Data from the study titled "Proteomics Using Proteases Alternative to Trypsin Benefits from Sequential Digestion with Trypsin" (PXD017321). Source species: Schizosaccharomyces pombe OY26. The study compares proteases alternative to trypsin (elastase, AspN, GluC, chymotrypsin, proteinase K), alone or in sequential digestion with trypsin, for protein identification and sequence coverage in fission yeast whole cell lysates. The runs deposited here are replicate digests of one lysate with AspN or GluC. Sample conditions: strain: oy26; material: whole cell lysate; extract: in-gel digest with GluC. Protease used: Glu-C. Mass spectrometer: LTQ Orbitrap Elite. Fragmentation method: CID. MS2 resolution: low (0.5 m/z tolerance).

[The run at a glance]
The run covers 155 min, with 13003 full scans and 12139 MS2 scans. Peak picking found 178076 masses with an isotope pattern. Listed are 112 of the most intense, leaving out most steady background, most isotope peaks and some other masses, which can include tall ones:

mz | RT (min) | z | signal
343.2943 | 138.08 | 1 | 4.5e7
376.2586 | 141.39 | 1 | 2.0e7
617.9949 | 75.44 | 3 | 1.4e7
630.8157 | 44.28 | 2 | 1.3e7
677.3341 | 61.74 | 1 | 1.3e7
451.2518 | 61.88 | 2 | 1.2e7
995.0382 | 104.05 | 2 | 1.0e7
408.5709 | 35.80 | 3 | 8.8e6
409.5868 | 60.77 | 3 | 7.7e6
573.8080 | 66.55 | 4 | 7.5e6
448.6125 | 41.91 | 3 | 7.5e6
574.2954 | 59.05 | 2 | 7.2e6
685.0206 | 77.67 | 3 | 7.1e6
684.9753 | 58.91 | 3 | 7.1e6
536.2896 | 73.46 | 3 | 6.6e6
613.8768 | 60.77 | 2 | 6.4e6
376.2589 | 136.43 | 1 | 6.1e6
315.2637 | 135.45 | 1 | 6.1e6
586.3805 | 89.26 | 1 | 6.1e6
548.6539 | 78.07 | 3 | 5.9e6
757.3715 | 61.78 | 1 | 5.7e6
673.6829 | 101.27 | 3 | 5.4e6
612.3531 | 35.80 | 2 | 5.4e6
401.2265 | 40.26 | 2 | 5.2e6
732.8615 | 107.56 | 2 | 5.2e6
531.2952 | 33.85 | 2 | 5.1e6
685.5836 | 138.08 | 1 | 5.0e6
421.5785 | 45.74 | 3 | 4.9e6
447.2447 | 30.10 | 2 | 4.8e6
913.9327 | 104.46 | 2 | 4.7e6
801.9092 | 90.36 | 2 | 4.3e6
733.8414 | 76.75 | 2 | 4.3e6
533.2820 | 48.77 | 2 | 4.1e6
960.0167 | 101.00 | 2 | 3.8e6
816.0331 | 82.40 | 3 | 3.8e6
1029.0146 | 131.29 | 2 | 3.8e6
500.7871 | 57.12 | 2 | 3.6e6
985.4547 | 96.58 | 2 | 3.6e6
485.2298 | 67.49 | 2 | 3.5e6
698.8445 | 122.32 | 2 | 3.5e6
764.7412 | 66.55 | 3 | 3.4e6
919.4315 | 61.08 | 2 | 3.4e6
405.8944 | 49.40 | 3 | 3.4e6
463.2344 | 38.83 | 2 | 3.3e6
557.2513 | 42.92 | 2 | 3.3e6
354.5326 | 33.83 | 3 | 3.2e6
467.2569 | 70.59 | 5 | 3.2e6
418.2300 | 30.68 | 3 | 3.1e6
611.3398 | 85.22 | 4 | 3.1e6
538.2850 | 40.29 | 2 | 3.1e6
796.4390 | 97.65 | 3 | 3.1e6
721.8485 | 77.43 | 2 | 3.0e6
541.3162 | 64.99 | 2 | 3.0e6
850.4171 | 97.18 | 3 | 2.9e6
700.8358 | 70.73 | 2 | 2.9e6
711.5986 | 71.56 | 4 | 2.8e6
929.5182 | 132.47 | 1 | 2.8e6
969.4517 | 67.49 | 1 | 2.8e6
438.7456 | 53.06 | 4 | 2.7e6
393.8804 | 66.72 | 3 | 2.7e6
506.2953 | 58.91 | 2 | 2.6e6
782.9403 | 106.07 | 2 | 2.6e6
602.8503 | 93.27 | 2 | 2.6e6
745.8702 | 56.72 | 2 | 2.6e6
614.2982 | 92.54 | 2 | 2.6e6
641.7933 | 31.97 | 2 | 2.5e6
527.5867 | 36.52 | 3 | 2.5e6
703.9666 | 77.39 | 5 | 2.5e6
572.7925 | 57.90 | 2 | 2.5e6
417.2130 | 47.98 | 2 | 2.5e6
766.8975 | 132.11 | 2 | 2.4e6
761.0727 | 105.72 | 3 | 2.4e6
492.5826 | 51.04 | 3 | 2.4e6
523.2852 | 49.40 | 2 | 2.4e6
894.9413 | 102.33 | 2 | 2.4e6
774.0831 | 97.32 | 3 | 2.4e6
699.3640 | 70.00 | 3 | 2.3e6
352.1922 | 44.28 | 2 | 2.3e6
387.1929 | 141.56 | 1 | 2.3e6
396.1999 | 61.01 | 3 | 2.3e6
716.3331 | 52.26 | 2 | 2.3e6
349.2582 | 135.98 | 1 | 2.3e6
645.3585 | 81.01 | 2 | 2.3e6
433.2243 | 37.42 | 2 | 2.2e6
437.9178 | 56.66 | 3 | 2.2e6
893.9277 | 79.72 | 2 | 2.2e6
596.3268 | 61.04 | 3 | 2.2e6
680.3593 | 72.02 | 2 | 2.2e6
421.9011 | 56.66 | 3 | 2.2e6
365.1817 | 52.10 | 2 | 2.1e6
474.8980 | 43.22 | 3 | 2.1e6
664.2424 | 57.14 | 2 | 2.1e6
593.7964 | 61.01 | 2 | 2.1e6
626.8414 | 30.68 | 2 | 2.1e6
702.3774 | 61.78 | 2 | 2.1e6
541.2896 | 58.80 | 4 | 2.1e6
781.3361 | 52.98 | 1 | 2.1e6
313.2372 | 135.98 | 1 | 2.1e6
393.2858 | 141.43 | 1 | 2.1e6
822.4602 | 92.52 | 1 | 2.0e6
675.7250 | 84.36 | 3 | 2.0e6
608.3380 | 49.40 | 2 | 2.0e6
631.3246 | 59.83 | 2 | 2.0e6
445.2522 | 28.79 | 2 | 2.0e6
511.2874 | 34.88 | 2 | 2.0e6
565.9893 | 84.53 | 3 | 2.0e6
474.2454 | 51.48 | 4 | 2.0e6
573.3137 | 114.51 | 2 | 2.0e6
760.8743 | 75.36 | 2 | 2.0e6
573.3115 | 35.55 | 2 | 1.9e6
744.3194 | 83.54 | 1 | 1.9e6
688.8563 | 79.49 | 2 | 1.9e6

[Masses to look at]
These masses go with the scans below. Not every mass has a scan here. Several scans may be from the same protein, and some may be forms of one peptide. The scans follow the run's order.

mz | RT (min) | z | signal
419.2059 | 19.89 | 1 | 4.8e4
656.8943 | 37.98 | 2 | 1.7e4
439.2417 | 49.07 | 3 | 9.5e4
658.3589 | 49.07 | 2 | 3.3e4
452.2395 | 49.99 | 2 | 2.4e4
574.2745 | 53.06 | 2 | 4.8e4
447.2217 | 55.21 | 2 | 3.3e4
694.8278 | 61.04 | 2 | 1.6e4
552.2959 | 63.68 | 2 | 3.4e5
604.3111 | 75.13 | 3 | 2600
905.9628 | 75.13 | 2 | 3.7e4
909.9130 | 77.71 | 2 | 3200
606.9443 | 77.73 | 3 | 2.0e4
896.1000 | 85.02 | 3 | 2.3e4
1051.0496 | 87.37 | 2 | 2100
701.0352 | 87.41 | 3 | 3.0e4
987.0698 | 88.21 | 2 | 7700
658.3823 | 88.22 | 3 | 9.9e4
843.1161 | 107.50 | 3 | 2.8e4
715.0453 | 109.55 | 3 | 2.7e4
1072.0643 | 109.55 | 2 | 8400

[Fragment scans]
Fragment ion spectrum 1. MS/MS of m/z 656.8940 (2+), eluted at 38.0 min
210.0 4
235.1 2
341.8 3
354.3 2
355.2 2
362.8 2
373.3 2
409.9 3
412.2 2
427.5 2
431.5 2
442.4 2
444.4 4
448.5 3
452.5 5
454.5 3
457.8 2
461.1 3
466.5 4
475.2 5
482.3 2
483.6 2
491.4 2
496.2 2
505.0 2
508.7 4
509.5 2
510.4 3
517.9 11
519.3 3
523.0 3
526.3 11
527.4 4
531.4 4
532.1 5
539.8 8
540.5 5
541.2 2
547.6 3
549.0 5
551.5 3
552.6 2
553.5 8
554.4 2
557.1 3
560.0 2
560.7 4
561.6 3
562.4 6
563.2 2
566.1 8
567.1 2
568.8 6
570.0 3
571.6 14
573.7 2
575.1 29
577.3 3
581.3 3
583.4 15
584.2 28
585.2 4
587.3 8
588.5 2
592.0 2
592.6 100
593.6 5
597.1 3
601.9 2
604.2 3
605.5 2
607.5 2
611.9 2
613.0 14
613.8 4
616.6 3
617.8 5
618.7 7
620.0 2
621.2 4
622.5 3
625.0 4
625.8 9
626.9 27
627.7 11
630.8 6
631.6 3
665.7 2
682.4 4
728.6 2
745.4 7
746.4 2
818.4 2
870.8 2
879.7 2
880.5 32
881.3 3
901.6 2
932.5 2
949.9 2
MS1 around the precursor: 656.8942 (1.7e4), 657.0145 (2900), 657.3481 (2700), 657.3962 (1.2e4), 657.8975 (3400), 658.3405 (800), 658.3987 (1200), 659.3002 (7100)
Suggested sequence: LAARRRQLISE
Probability: 65%
Source protein: Eukaryotic translation initiation factor 3 subunit B (SPAC25G10.08, Q10425), if the peptide is right
Fragment annotation:
412.2 → b4
461.1 → y4
539.8 → b9 2+
583.4 → b10 2+
745.4 → y6
746.4 → y6 13C

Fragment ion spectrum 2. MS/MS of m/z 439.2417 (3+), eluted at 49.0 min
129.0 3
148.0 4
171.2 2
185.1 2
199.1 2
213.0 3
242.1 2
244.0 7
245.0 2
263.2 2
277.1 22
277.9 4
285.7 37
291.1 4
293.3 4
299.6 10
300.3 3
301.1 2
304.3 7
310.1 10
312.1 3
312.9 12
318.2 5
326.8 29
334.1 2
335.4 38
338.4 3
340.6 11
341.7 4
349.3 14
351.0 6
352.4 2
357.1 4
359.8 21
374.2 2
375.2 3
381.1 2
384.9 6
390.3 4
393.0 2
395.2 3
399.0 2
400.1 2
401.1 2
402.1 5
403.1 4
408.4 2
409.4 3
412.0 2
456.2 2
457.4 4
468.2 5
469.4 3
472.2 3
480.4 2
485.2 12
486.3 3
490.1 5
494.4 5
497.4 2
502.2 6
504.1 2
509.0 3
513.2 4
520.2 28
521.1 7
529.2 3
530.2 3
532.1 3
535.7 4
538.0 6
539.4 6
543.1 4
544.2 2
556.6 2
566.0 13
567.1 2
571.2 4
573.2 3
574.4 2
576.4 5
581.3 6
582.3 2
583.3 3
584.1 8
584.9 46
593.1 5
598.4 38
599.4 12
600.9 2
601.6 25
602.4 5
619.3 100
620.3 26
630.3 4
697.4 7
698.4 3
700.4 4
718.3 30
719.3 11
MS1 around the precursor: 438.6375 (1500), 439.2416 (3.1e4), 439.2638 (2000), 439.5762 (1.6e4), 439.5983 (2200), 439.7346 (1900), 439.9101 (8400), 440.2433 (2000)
Suggested sequence: IKDQIVVKDEE
Probability: 99%
Source protein: Eukaryotic translation initiation factor 3 subunit B (SPAC25G10.08, Q10425)
Fragment annotation:
242.1 → b2
277.1 → y2
299.6 → b5 2+
310.1 → y5 2+
340.6 → b6-NH3 2+ or b6-H2O 2+
349.3 → b6 2+
357.1 → b3
359.8 → y6 2+
485.2 → b4
486.3 → b4 13C
520.2 → y4
521.1 → y4 13C
584.9 → b10 2+
598.4 → b5
599.4 → b5 13C
601.6 → y10 2+
619.3 → y5
620.3 → y5 13C
697.4 → b6
698.4 → b6 13C
718.3 → y6
719.3 → y6 13C

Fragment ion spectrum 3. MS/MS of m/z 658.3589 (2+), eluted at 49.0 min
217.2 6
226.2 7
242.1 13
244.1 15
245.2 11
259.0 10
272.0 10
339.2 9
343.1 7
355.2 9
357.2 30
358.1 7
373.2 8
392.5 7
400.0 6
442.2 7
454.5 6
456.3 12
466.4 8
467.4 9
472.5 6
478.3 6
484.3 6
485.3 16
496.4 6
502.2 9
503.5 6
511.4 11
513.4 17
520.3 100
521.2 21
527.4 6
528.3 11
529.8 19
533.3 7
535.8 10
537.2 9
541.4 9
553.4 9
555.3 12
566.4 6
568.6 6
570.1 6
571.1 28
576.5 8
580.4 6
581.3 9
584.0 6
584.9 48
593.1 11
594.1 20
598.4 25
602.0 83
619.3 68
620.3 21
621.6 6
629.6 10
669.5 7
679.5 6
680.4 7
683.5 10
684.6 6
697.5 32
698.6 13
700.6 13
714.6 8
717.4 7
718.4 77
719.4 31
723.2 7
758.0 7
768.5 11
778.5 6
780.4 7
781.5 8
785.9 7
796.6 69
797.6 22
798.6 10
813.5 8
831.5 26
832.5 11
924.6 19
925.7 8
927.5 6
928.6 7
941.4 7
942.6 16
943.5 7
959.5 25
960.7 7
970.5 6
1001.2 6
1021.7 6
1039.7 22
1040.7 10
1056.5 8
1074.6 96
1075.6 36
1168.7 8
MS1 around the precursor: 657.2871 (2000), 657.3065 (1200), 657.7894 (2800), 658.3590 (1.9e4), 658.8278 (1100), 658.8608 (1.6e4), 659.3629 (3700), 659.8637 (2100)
The same neutral mass as scan 2, in a different charge state and at about the same time. Shared peaks include scan 2's b4, b5, b6, b10 2+, y4, y5, y6 and y10 2+.
Suggested sequence: IKDQIVVKDEE
Probability: 99%
Source protein: Eukaryotic translation initiation factor 3 subunit B (SPAC25G10.08, Q10425)
Fragment annotation:
242.1 → b2
339.2 → b3-H2O
357.2 → b3
358.1 → b3 13C
467.4 → b4-H2O
485.3 → b4
502.2 → y4-H2O
520.3 → y4
521.2 → y4 13C
580.4 → b5-H2O
581.3 → b5-NH3
584.9 → b10 2+
598.4 → b5
602.0 → y10 2+
619.3 → y5
620.3 → y5 13C
679.5 → b6-H2O
680.4 → b6-NH3
697.5 → b6
698.6 → b6 13C
718.4 → y6
719.4 → y6 13C
778.5 → b7-H2O
796.6 → b7
797.6 → b7 13C
831.5 → y7
832.5 → y7 13C
924.6 → b8
925.7 → b8 13C
941.4 → y8-H2O
942.6 → y8-NH3
943.5 → y8-NH3 13C
959.5 → y8
1021.7 → b9-H2O
1039.7 → b9
1040.7 → b9 13C
1056.5 → y9-H2O
1074.6 → y9
1075.6 → y9 13C
1168.7 → b10

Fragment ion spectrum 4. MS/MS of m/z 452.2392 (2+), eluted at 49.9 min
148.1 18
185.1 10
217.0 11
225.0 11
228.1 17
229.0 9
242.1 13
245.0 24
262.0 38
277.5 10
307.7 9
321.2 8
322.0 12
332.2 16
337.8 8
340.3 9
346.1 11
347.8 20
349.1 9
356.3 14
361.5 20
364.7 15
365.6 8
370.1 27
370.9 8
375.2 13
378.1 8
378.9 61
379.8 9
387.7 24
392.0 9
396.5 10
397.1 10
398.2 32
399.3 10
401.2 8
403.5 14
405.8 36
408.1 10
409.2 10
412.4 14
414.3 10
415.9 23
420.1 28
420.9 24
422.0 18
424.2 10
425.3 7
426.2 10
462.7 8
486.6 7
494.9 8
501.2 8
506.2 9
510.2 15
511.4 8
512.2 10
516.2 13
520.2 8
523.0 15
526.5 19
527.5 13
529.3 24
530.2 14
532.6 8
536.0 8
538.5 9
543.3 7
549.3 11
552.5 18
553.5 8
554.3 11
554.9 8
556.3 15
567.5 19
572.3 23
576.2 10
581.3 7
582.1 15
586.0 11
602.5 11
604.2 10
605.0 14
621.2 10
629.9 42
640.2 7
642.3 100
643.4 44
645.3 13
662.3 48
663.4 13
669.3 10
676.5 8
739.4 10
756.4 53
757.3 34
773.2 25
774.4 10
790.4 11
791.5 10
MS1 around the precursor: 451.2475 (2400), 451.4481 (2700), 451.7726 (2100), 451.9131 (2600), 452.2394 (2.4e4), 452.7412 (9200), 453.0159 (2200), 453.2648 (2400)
Suggested sequence: LQRMLNE
Probability: 99%
Source protein: ADP-ribosylation factor 1 (arf1, P36579)
Fragment annotation:
148.1 → y1
242.1 → b2
262.0 → y2
378.9 → b6 2+
398.2 → b3
399.3 → b3 13C
506.2 → y4
512.2 → b4-NH3
529.3 → b4
642.3 → b5
643.4 → b5 13C
662.3 → y5
663.4 → y5 13C
756.4 → b6
757.3 → b6 13C
790.4 → y6

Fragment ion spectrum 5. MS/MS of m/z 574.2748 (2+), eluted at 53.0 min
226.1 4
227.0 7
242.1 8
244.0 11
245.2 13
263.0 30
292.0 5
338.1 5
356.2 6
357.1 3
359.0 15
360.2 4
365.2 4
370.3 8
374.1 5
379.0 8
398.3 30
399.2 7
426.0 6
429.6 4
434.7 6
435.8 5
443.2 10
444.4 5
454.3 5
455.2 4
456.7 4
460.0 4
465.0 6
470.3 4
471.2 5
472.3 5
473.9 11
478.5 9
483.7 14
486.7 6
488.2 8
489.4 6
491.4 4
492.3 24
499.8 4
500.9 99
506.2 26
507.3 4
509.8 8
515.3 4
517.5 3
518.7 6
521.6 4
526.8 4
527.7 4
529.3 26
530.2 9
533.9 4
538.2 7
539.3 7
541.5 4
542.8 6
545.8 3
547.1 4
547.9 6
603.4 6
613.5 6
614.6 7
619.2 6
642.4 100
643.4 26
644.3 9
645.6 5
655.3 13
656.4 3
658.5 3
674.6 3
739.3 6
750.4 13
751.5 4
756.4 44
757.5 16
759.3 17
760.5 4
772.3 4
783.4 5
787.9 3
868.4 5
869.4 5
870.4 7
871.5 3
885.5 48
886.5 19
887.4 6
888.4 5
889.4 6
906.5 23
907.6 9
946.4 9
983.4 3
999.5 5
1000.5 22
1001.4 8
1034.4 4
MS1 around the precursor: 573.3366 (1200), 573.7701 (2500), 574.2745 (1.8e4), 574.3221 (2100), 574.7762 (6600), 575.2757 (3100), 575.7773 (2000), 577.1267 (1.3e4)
Relative to scan 4, the neutral mass is about 244.07 Da heavier. Recurring here: that scan's b2, b3, b4, b5 and b6. Shifted by that mass, divided by the ion's charge: that scan's b6 2+ to 500.9 (b8 2+ here), y2 to 506.2 (y4 here), y4 to 750.4 (y6 here), y5 to 906.5 (y7 here).
Suggested sequence: LQRMLNEDE
Probability: 99%
Source protein: ADP-ribosylation factor 1 (arf1, P36579)
Fragment annotation:
242.1 → b2
263.0 → y2
370.3 → a3
374.1 → y3-H2O
398.3 → b3
399.2 → b3 13C
443.2 → b7 2+
488.2 → y4-H2O
500.9 → b8 2+
506.2 → y4
507.3 → y4 13C
529.3 → b4
530.2 → b4 13C
619.2 → y5
642.4 → b5
643.4 → b5 13C
750.4 → y6
751.5 → y6 13C
756.4 → b6
757.5 → b6 13C
885.5 → b7
886.5 → b7 13C
889.4 → y7-NH3
906.5 → y7
907.6 → y7 13C
983.4 → b8-NH3
1000.5 → b8
1001.4 → b8 13C

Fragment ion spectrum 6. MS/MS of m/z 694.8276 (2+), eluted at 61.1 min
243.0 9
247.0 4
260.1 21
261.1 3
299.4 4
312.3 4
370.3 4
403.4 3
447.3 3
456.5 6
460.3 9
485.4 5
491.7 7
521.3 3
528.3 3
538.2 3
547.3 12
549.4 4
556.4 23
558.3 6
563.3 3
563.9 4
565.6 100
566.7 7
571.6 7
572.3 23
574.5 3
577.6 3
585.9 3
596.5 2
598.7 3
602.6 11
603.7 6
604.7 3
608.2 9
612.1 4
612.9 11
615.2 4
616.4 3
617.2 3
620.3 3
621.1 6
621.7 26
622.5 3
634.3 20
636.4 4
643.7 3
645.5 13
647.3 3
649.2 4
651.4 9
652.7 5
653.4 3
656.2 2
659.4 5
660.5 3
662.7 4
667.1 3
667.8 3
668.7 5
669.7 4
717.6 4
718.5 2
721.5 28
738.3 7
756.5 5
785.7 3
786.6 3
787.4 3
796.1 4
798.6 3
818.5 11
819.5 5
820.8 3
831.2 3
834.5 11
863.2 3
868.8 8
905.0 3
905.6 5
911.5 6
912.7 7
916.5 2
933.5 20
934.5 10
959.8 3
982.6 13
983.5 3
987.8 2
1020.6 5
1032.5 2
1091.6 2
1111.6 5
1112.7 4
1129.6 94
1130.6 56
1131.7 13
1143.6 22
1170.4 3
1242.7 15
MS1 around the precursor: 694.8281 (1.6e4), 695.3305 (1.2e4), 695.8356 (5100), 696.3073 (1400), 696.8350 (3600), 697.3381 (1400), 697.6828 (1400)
Suggested sequence: VC[+57.0215]PVDTDNRLAE
Probability: 99%
Source protein: Silencing boundary-establishment protein FUB1-like protein (SPAC15E1.10, Q9UTI1)
Fragment annotation:
260.1 → b2
556.4 → y10-H2O 2+
565.6 → y10 2+
602.6 → y5
645.5 → y11 2+
787.4 → b7
818.5 → y7
819.5 → y7 13C
916.5 → y8-NH3
933.5 → y8
934.5 → y8 13C
1032.5 → y9
1111.6 → y10-H2O
1112.7 → y10-H2O 13C
1129.6 → y10
1130.6 → y10 13C

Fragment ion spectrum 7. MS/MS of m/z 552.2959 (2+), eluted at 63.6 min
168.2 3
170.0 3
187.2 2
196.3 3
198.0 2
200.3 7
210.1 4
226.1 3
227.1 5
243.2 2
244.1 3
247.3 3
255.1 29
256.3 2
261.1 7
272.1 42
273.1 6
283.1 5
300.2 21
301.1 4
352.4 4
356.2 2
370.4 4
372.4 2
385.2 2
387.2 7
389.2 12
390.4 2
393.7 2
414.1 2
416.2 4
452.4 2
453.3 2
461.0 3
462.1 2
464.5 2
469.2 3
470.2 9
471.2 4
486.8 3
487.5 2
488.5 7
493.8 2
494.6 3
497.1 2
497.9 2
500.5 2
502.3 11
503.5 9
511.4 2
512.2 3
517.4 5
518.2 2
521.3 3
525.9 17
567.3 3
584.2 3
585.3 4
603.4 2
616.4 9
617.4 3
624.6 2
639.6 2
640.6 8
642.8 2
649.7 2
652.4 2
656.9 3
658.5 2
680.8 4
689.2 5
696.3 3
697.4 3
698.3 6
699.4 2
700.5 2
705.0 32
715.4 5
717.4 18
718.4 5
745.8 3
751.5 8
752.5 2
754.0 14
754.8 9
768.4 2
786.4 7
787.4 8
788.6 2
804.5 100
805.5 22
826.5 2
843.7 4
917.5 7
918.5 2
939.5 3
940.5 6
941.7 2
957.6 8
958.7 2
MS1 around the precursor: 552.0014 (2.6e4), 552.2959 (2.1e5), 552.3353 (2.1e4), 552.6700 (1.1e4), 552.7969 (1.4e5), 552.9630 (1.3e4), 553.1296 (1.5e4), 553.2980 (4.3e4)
Suggested sequence: WLSTNLKNQ
Probability: 99%
Source protein: ADP-ribosylation factor 1 (arf1, P36579)
Fragment annotation:
243.2 → y2-H2O
261.1 → y2
272.1 → a2
300.2 → b2
387.2 → b3
389.2 → y3
390.4 → y3 13C
470.2 → b4-H2O
502.3 → y4
585.3 → b5-NH3
616.4 → y5
617.4 → y5 13C
698.3 → b6-NH3
715.4 → b6
717.4 → y6
718.4 → y6 13C
786.4 → y7-H2O
787.4 → y7-NH3
788.6 → y7-NH3 13C
804.5 → y7
805.5 → y7 13C
826.5 → b7-NH3
917.5 → y8
918.5 → y8 13C
939.5 → b8-H2O
940.5 → b8-NH3
941.7 → b8-NH3 13C
957.6 → b8
958.7 → b8 13C

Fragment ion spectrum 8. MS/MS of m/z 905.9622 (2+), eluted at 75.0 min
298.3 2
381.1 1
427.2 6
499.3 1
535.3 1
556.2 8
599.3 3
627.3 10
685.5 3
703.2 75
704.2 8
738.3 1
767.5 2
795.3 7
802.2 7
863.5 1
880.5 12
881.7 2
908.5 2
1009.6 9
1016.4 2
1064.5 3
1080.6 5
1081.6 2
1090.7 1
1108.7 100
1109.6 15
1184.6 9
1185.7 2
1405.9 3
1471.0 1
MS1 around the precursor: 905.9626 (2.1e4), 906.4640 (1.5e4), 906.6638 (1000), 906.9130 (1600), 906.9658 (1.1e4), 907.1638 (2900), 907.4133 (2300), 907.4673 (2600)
Suggested sequence: RAITGQPAITVPAEEEE
Probability: 99%
Source protein: Eukaryotic translation initiation factor 3 subunit B (SPAC25G10.08, Q10425)
Fragment annotation:
499.3 → b5
535.3 → y4
599.3 → a6
627.3 → b6
703.2 → y6
704.2 → y6 13C
795.3 → b8
802.2 → y7
880.5 → a9
908.5 → b9
1009.6 → b10
1016.4 → y9
1080.6 → a11
1090.7 → b11-H2O
1108.7 → b11
1109.6 → b11 13C
1184.6 → y11
1185.7 → y11 13C
1405.9 → b14

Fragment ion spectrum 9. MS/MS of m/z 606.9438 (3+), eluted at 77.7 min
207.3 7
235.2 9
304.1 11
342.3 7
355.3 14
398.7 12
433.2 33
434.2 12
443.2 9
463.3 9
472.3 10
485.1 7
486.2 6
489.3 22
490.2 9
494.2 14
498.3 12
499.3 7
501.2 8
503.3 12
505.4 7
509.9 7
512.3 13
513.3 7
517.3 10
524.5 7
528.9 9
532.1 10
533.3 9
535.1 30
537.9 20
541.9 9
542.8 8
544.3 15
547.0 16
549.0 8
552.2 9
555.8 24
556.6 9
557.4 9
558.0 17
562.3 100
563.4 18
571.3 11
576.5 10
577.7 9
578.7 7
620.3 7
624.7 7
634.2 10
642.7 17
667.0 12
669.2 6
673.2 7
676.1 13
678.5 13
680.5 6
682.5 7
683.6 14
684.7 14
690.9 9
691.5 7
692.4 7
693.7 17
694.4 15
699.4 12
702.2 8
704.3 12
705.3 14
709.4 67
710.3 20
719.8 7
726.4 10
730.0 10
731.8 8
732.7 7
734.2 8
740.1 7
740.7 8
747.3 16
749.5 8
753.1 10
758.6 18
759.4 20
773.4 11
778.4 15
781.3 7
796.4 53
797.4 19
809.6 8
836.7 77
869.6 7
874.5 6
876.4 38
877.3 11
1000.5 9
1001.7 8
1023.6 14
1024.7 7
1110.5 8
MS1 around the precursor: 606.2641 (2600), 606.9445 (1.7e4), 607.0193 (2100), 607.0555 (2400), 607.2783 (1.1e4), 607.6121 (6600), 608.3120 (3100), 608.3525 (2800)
Suggested sequence: KAFSTPDEFSFEERE
Probability: 99%
Source protein: Eukaryotic translation initiation factor 3 subunit B (SPAC25G10.08, Q10425)
Fragment annotation:
304.1 → y2
355.3 → y5 2+
398.7 → y6 2+
433.2 → y3
472.3 → y7 2+
512.3 → b9 2+
544.3 → y4-H2O
555.8 → b10 2+
562.3 → y4
563.4 → y4 13C
620.3 → b11-H2O 2+
642.7 → y10 2+
709.4 → y5
710.3 → y5 13C
747.3 → b7
758.6 → b13 2+
778.4 → y6-H2O
796.4 → y6
797.4 → y6 13C
836.7 → b14 2+
876.4 → b8
877.3 → b8 13C
1023.6 → b9
1024.7 → b9 13C
1110.5 → b10

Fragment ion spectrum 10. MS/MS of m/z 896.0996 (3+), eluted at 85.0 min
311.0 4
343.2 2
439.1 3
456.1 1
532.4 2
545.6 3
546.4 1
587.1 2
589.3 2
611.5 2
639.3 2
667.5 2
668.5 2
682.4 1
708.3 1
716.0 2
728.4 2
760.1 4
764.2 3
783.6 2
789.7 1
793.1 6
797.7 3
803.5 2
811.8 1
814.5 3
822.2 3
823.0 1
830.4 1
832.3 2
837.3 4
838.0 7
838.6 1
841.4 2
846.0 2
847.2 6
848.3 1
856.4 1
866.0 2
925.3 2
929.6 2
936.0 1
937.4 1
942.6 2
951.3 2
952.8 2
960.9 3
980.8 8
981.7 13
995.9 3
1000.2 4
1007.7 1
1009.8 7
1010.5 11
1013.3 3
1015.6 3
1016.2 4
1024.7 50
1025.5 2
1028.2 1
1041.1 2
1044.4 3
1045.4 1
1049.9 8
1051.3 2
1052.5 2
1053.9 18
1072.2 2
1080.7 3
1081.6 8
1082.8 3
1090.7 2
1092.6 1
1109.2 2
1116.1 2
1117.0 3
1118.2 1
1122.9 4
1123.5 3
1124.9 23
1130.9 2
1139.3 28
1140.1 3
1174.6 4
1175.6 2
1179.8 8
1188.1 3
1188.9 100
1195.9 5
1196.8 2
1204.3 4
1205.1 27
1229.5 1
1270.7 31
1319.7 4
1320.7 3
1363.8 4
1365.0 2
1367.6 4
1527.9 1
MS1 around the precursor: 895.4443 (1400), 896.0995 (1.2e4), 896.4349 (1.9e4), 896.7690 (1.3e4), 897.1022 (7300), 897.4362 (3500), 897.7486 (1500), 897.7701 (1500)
Suggested sequence: MFC[+57.0215]SISGETPKEPVISRVSGNVYE
Probability: 99%
Source protein: Pre-mRNA-processing factor 19 (prp19, O14011)
Fragment annotation:
311.0 → y2
439.1 → b3
639.3 → b5
1010.5 → y9
1013.3 → b9
1024.7 → y19 2+
1053.9 → b19 2+
1123.5 → y10
1124.9 → y21 2+
1139.3 → b21 2+
1188.9 → b22 2+
1319.7 → y12
1320.7 → y12 13C
1367.6 → b12

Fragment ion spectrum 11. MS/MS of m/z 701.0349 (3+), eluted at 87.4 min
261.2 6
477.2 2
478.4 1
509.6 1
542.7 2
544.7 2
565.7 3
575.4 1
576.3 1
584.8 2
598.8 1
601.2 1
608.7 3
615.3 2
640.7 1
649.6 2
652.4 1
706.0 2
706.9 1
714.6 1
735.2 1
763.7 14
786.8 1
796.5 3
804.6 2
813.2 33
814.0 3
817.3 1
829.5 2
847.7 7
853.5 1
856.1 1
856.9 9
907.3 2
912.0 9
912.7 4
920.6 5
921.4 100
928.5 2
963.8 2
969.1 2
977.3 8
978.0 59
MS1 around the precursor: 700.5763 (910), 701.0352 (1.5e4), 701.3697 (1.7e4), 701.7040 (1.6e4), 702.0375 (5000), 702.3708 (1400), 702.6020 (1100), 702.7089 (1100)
Suggested sequence: IKDQIVVKDEEIDVSELE
Probability: 99%
Source protein: Eukaryotic translation initiation factor 3 subunit B (SPAC25G10.08, Q10425)
Fragment annotation:
261.2 → y2
649.6 → b11 2+
763.7 → b13 2+
796.5 → b7
813.2 → b14 2+
856.9 → b15 2+
912.0 → b16-H2O 2+
921.4 → b16 2+
978.0 → b17 2+

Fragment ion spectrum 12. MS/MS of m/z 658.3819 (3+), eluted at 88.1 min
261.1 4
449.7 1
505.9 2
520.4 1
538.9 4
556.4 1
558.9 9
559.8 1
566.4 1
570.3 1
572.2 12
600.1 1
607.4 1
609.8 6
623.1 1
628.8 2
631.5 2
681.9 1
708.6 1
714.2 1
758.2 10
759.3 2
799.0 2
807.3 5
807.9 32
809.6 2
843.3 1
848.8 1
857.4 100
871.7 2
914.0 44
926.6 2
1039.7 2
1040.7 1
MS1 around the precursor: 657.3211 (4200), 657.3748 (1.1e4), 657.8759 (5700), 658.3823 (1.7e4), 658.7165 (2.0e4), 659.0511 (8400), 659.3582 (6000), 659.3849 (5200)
Suggested sequence: VKLNVTKPVGYDTVVVIE
Probability: 90%
Source protein: Eukaryotic translation initiation factor 3 subunit B (SPAC25G10.08, Q10425)
Fragment annotation:
261.1 → y2
758.2 → b14 2+
807.9 → b15 2+
857.4 → b16 2+

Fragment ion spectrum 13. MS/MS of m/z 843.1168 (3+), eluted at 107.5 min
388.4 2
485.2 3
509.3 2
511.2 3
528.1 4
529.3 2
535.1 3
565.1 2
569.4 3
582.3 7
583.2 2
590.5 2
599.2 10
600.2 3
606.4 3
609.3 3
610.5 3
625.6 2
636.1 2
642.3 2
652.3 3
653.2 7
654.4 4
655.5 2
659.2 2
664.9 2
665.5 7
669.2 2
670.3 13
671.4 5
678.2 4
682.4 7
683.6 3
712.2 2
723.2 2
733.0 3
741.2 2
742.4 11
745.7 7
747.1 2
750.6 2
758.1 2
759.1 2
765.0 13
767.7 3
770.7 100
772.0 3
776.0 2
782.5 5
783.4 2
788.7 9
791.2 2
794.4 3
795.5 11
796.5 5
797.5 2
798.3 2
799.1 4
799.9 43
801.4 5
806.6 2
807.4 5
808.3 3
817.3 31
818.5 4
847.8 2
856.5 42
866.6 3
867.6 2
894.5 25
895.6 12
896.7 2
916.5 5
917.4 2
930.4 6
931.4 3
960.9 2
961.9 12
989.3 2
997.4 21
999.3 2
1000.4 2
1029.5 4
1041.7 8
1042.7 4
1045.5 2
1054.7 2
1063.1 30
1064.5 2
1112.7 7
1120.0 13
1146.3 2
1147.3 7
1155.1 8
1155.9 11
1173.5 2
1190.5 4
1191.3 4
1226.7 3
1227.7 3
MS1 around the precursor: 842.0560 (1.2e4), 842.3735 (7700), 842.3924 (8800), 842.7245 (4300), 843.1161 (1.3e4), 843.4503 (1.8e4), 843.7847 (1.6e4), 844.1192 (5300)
Suggested sequence: LRDALLLVFANKQDLPNAMNAAE
Probability: 99%
Source protein: ADP-ribosylation factor 1 (arf1, P36579)
Fragment annotation:
535.1 → y5
569.4 → b5
606.4 → y6
682.4 → b6
683.6 → b6 13C
742.4 → b13 2+
770.7 → b21 3+
795.5 → b7
796.5 → b7 13C
799.9 → b14 2+
817.3 → y8
856.5 → b15 2+
894.5 → b8
895.6 → b8 13C
930.4 → y9
931.4 → y9 13C
961.9 → b17 2+
997.4 → b18 2+
1041.7 → b9
1042.7 → b9 13C
1063.1 → b19 2+
1112.7 → b10
1120.0 → b20 2+
1155.1 → b21 2+
1173.5 → y11
1226.7 → b11
1227.7 → b11 13C

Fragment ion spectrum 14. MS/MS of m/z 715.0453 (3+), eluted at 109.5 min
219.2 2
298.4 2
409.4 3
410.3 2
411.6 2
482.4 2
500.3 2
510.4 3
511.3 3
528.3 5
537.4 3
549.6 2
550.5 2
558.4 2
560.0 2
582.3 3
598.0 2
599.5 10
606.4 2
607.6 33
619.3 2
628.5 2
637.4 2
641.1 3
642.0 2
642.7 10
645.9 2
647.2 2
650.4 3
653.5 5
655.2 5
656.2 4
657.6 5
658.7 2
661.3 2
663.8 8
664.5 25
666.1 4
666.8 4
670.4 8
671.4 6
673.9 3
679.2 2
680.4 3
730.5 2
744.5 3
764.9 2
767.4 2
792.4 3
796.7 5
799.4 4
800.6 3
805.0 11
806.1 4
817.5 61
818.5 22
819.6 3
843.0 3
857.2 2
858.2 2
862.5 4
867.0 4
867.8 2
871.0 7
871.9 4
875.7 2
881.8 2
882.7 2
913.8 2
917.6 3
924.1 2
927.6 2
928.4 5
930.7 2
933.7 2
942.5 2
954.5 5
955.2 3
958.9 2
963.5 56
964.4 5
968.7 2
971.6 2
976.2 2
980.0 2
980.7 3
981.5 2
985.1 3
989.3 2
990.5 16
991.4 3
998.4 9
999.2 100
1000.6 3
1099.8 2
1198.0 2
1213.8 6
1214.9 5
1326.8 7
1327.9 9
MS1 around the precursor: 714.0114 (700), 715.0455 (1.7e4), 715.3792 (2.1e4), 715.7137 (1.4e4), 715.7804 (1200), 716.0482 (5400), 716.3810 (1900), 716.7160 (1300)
Relative to scan 13, the neutral mass is about 384.21 Da lighter. Recurring here: that scan's y6. Moved by the same mass, divided by the ion's charge: scan 13's b6 to 298.4 (b3 here), b8 to 510.4 (b5 here), b9 to 657.6 (b6 here), b14 2+ to 607.6 (b11 2+ here), b18 2+ to 805.0 (b15 2+ here).
Suggested sequence: ALLLVFANKQDLPNAMNAAE
Probability: 99%
Source protein: ADP-ribosylation factor 1 (arf1, P36579)
Fragment annotation:
298.4 → b3
510.4 → b5
606.4 → y6
607.6 → b11 2+
642.7 → y12-H2O 2+
657.6 → b6
658.7 → b6 13C
663.8 → b12 2+
799.4 → y8-H2O
800.6 → y8-H2O 13C
805.0 → b15 2+
817.5 → y8 or y15 2+
867.0 → y16 2+
927.6 → b17 2+
963.5 → b18 2+
990.5 → b19-NH3 2+
998.4 → b19 2+
1213.8 → b11
1214.9 → b11 13C
1326.8 → b12

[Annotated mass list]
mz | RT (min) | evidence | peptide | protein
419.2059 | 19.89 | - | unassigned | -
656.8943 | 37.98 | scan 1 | LAARRRQLISE (uncertain) | SPAC25G10.08, if the peptide is right
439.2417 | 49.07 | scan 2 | IKDQIVVKDEE | SPAC25G10.08
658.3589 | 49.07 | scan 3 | IKDQIVVKDEE | SPAC25G10.08
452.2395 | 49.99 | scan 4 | LQRMLNE | arf1
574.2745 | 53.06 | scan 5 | LQRMLNEDE | arf1
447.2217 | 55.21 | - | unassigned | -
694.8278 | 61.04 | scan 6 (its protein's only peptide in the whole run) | VC[+57.0215]PVDTDNRLAE | SPAC15E1.10 (rests on one peptide)
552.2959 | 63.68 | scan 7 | WLSTNLKNQ | arf1
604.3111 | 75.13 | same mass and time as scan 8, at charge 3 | RAITGQPAITVPAEEEE | SPAC25G10.08
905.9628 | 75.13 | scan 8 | RAITGQPAITVPAEEEE | SPAC25G10.08
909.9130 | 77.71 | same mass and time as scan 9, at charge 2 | KAFSTPDEFSFEERE | SPAC25G10.08
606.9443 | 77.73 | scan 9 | KAFSTPDEFSFEERE | SPAC25G10.08
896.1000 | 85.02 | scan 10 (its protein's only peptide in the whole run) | MFC[+57.0215]SISGETPKEPVISRVSGNVYE | prp19 (rests on one peptide)
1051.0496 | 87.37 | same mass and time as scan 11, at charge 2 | IKDQIVVKDEEIDVSELE | SPAC25G10.08
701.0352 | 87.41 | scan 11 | IKDQIVVKDEEIDVSELE | SPAC25G10.08
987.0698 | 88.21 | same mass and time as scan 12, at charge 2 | VKLNVTKPVGYDTVVVIE | SPAC25G10.08
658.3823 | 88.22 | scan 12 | VKLNVTKPVGYDTVVVIE | SPAC25G10.08
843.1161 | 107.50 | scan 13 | LRDALLLVFANKQDLPNAMNAAE | arf1
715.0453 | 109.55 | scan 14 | ALLLVFANKQDLPNAMNAAE | arf1
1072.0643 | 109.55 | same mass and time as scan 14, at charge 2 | ALLLVFANKQDLPNAMNAAE | arf1

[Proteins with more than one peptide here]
- Scans 2, 3, 8, 9, 11 and 12: 5 peptides of Eukaryotic translation initiation factor 3 subunit B (SPAC25G10.08, Q10425). These scans cover residues 9-44, 132-146 and 690-706 of its 725 residues. Scan 1 may belong here too.
- Scans 4, 5, 7, 13 and 14: 5 peptides of ADP-ribosylation factor 1 (arf1, P36579). These scans cover residues 107-138 and 172-180 of its 180 residues.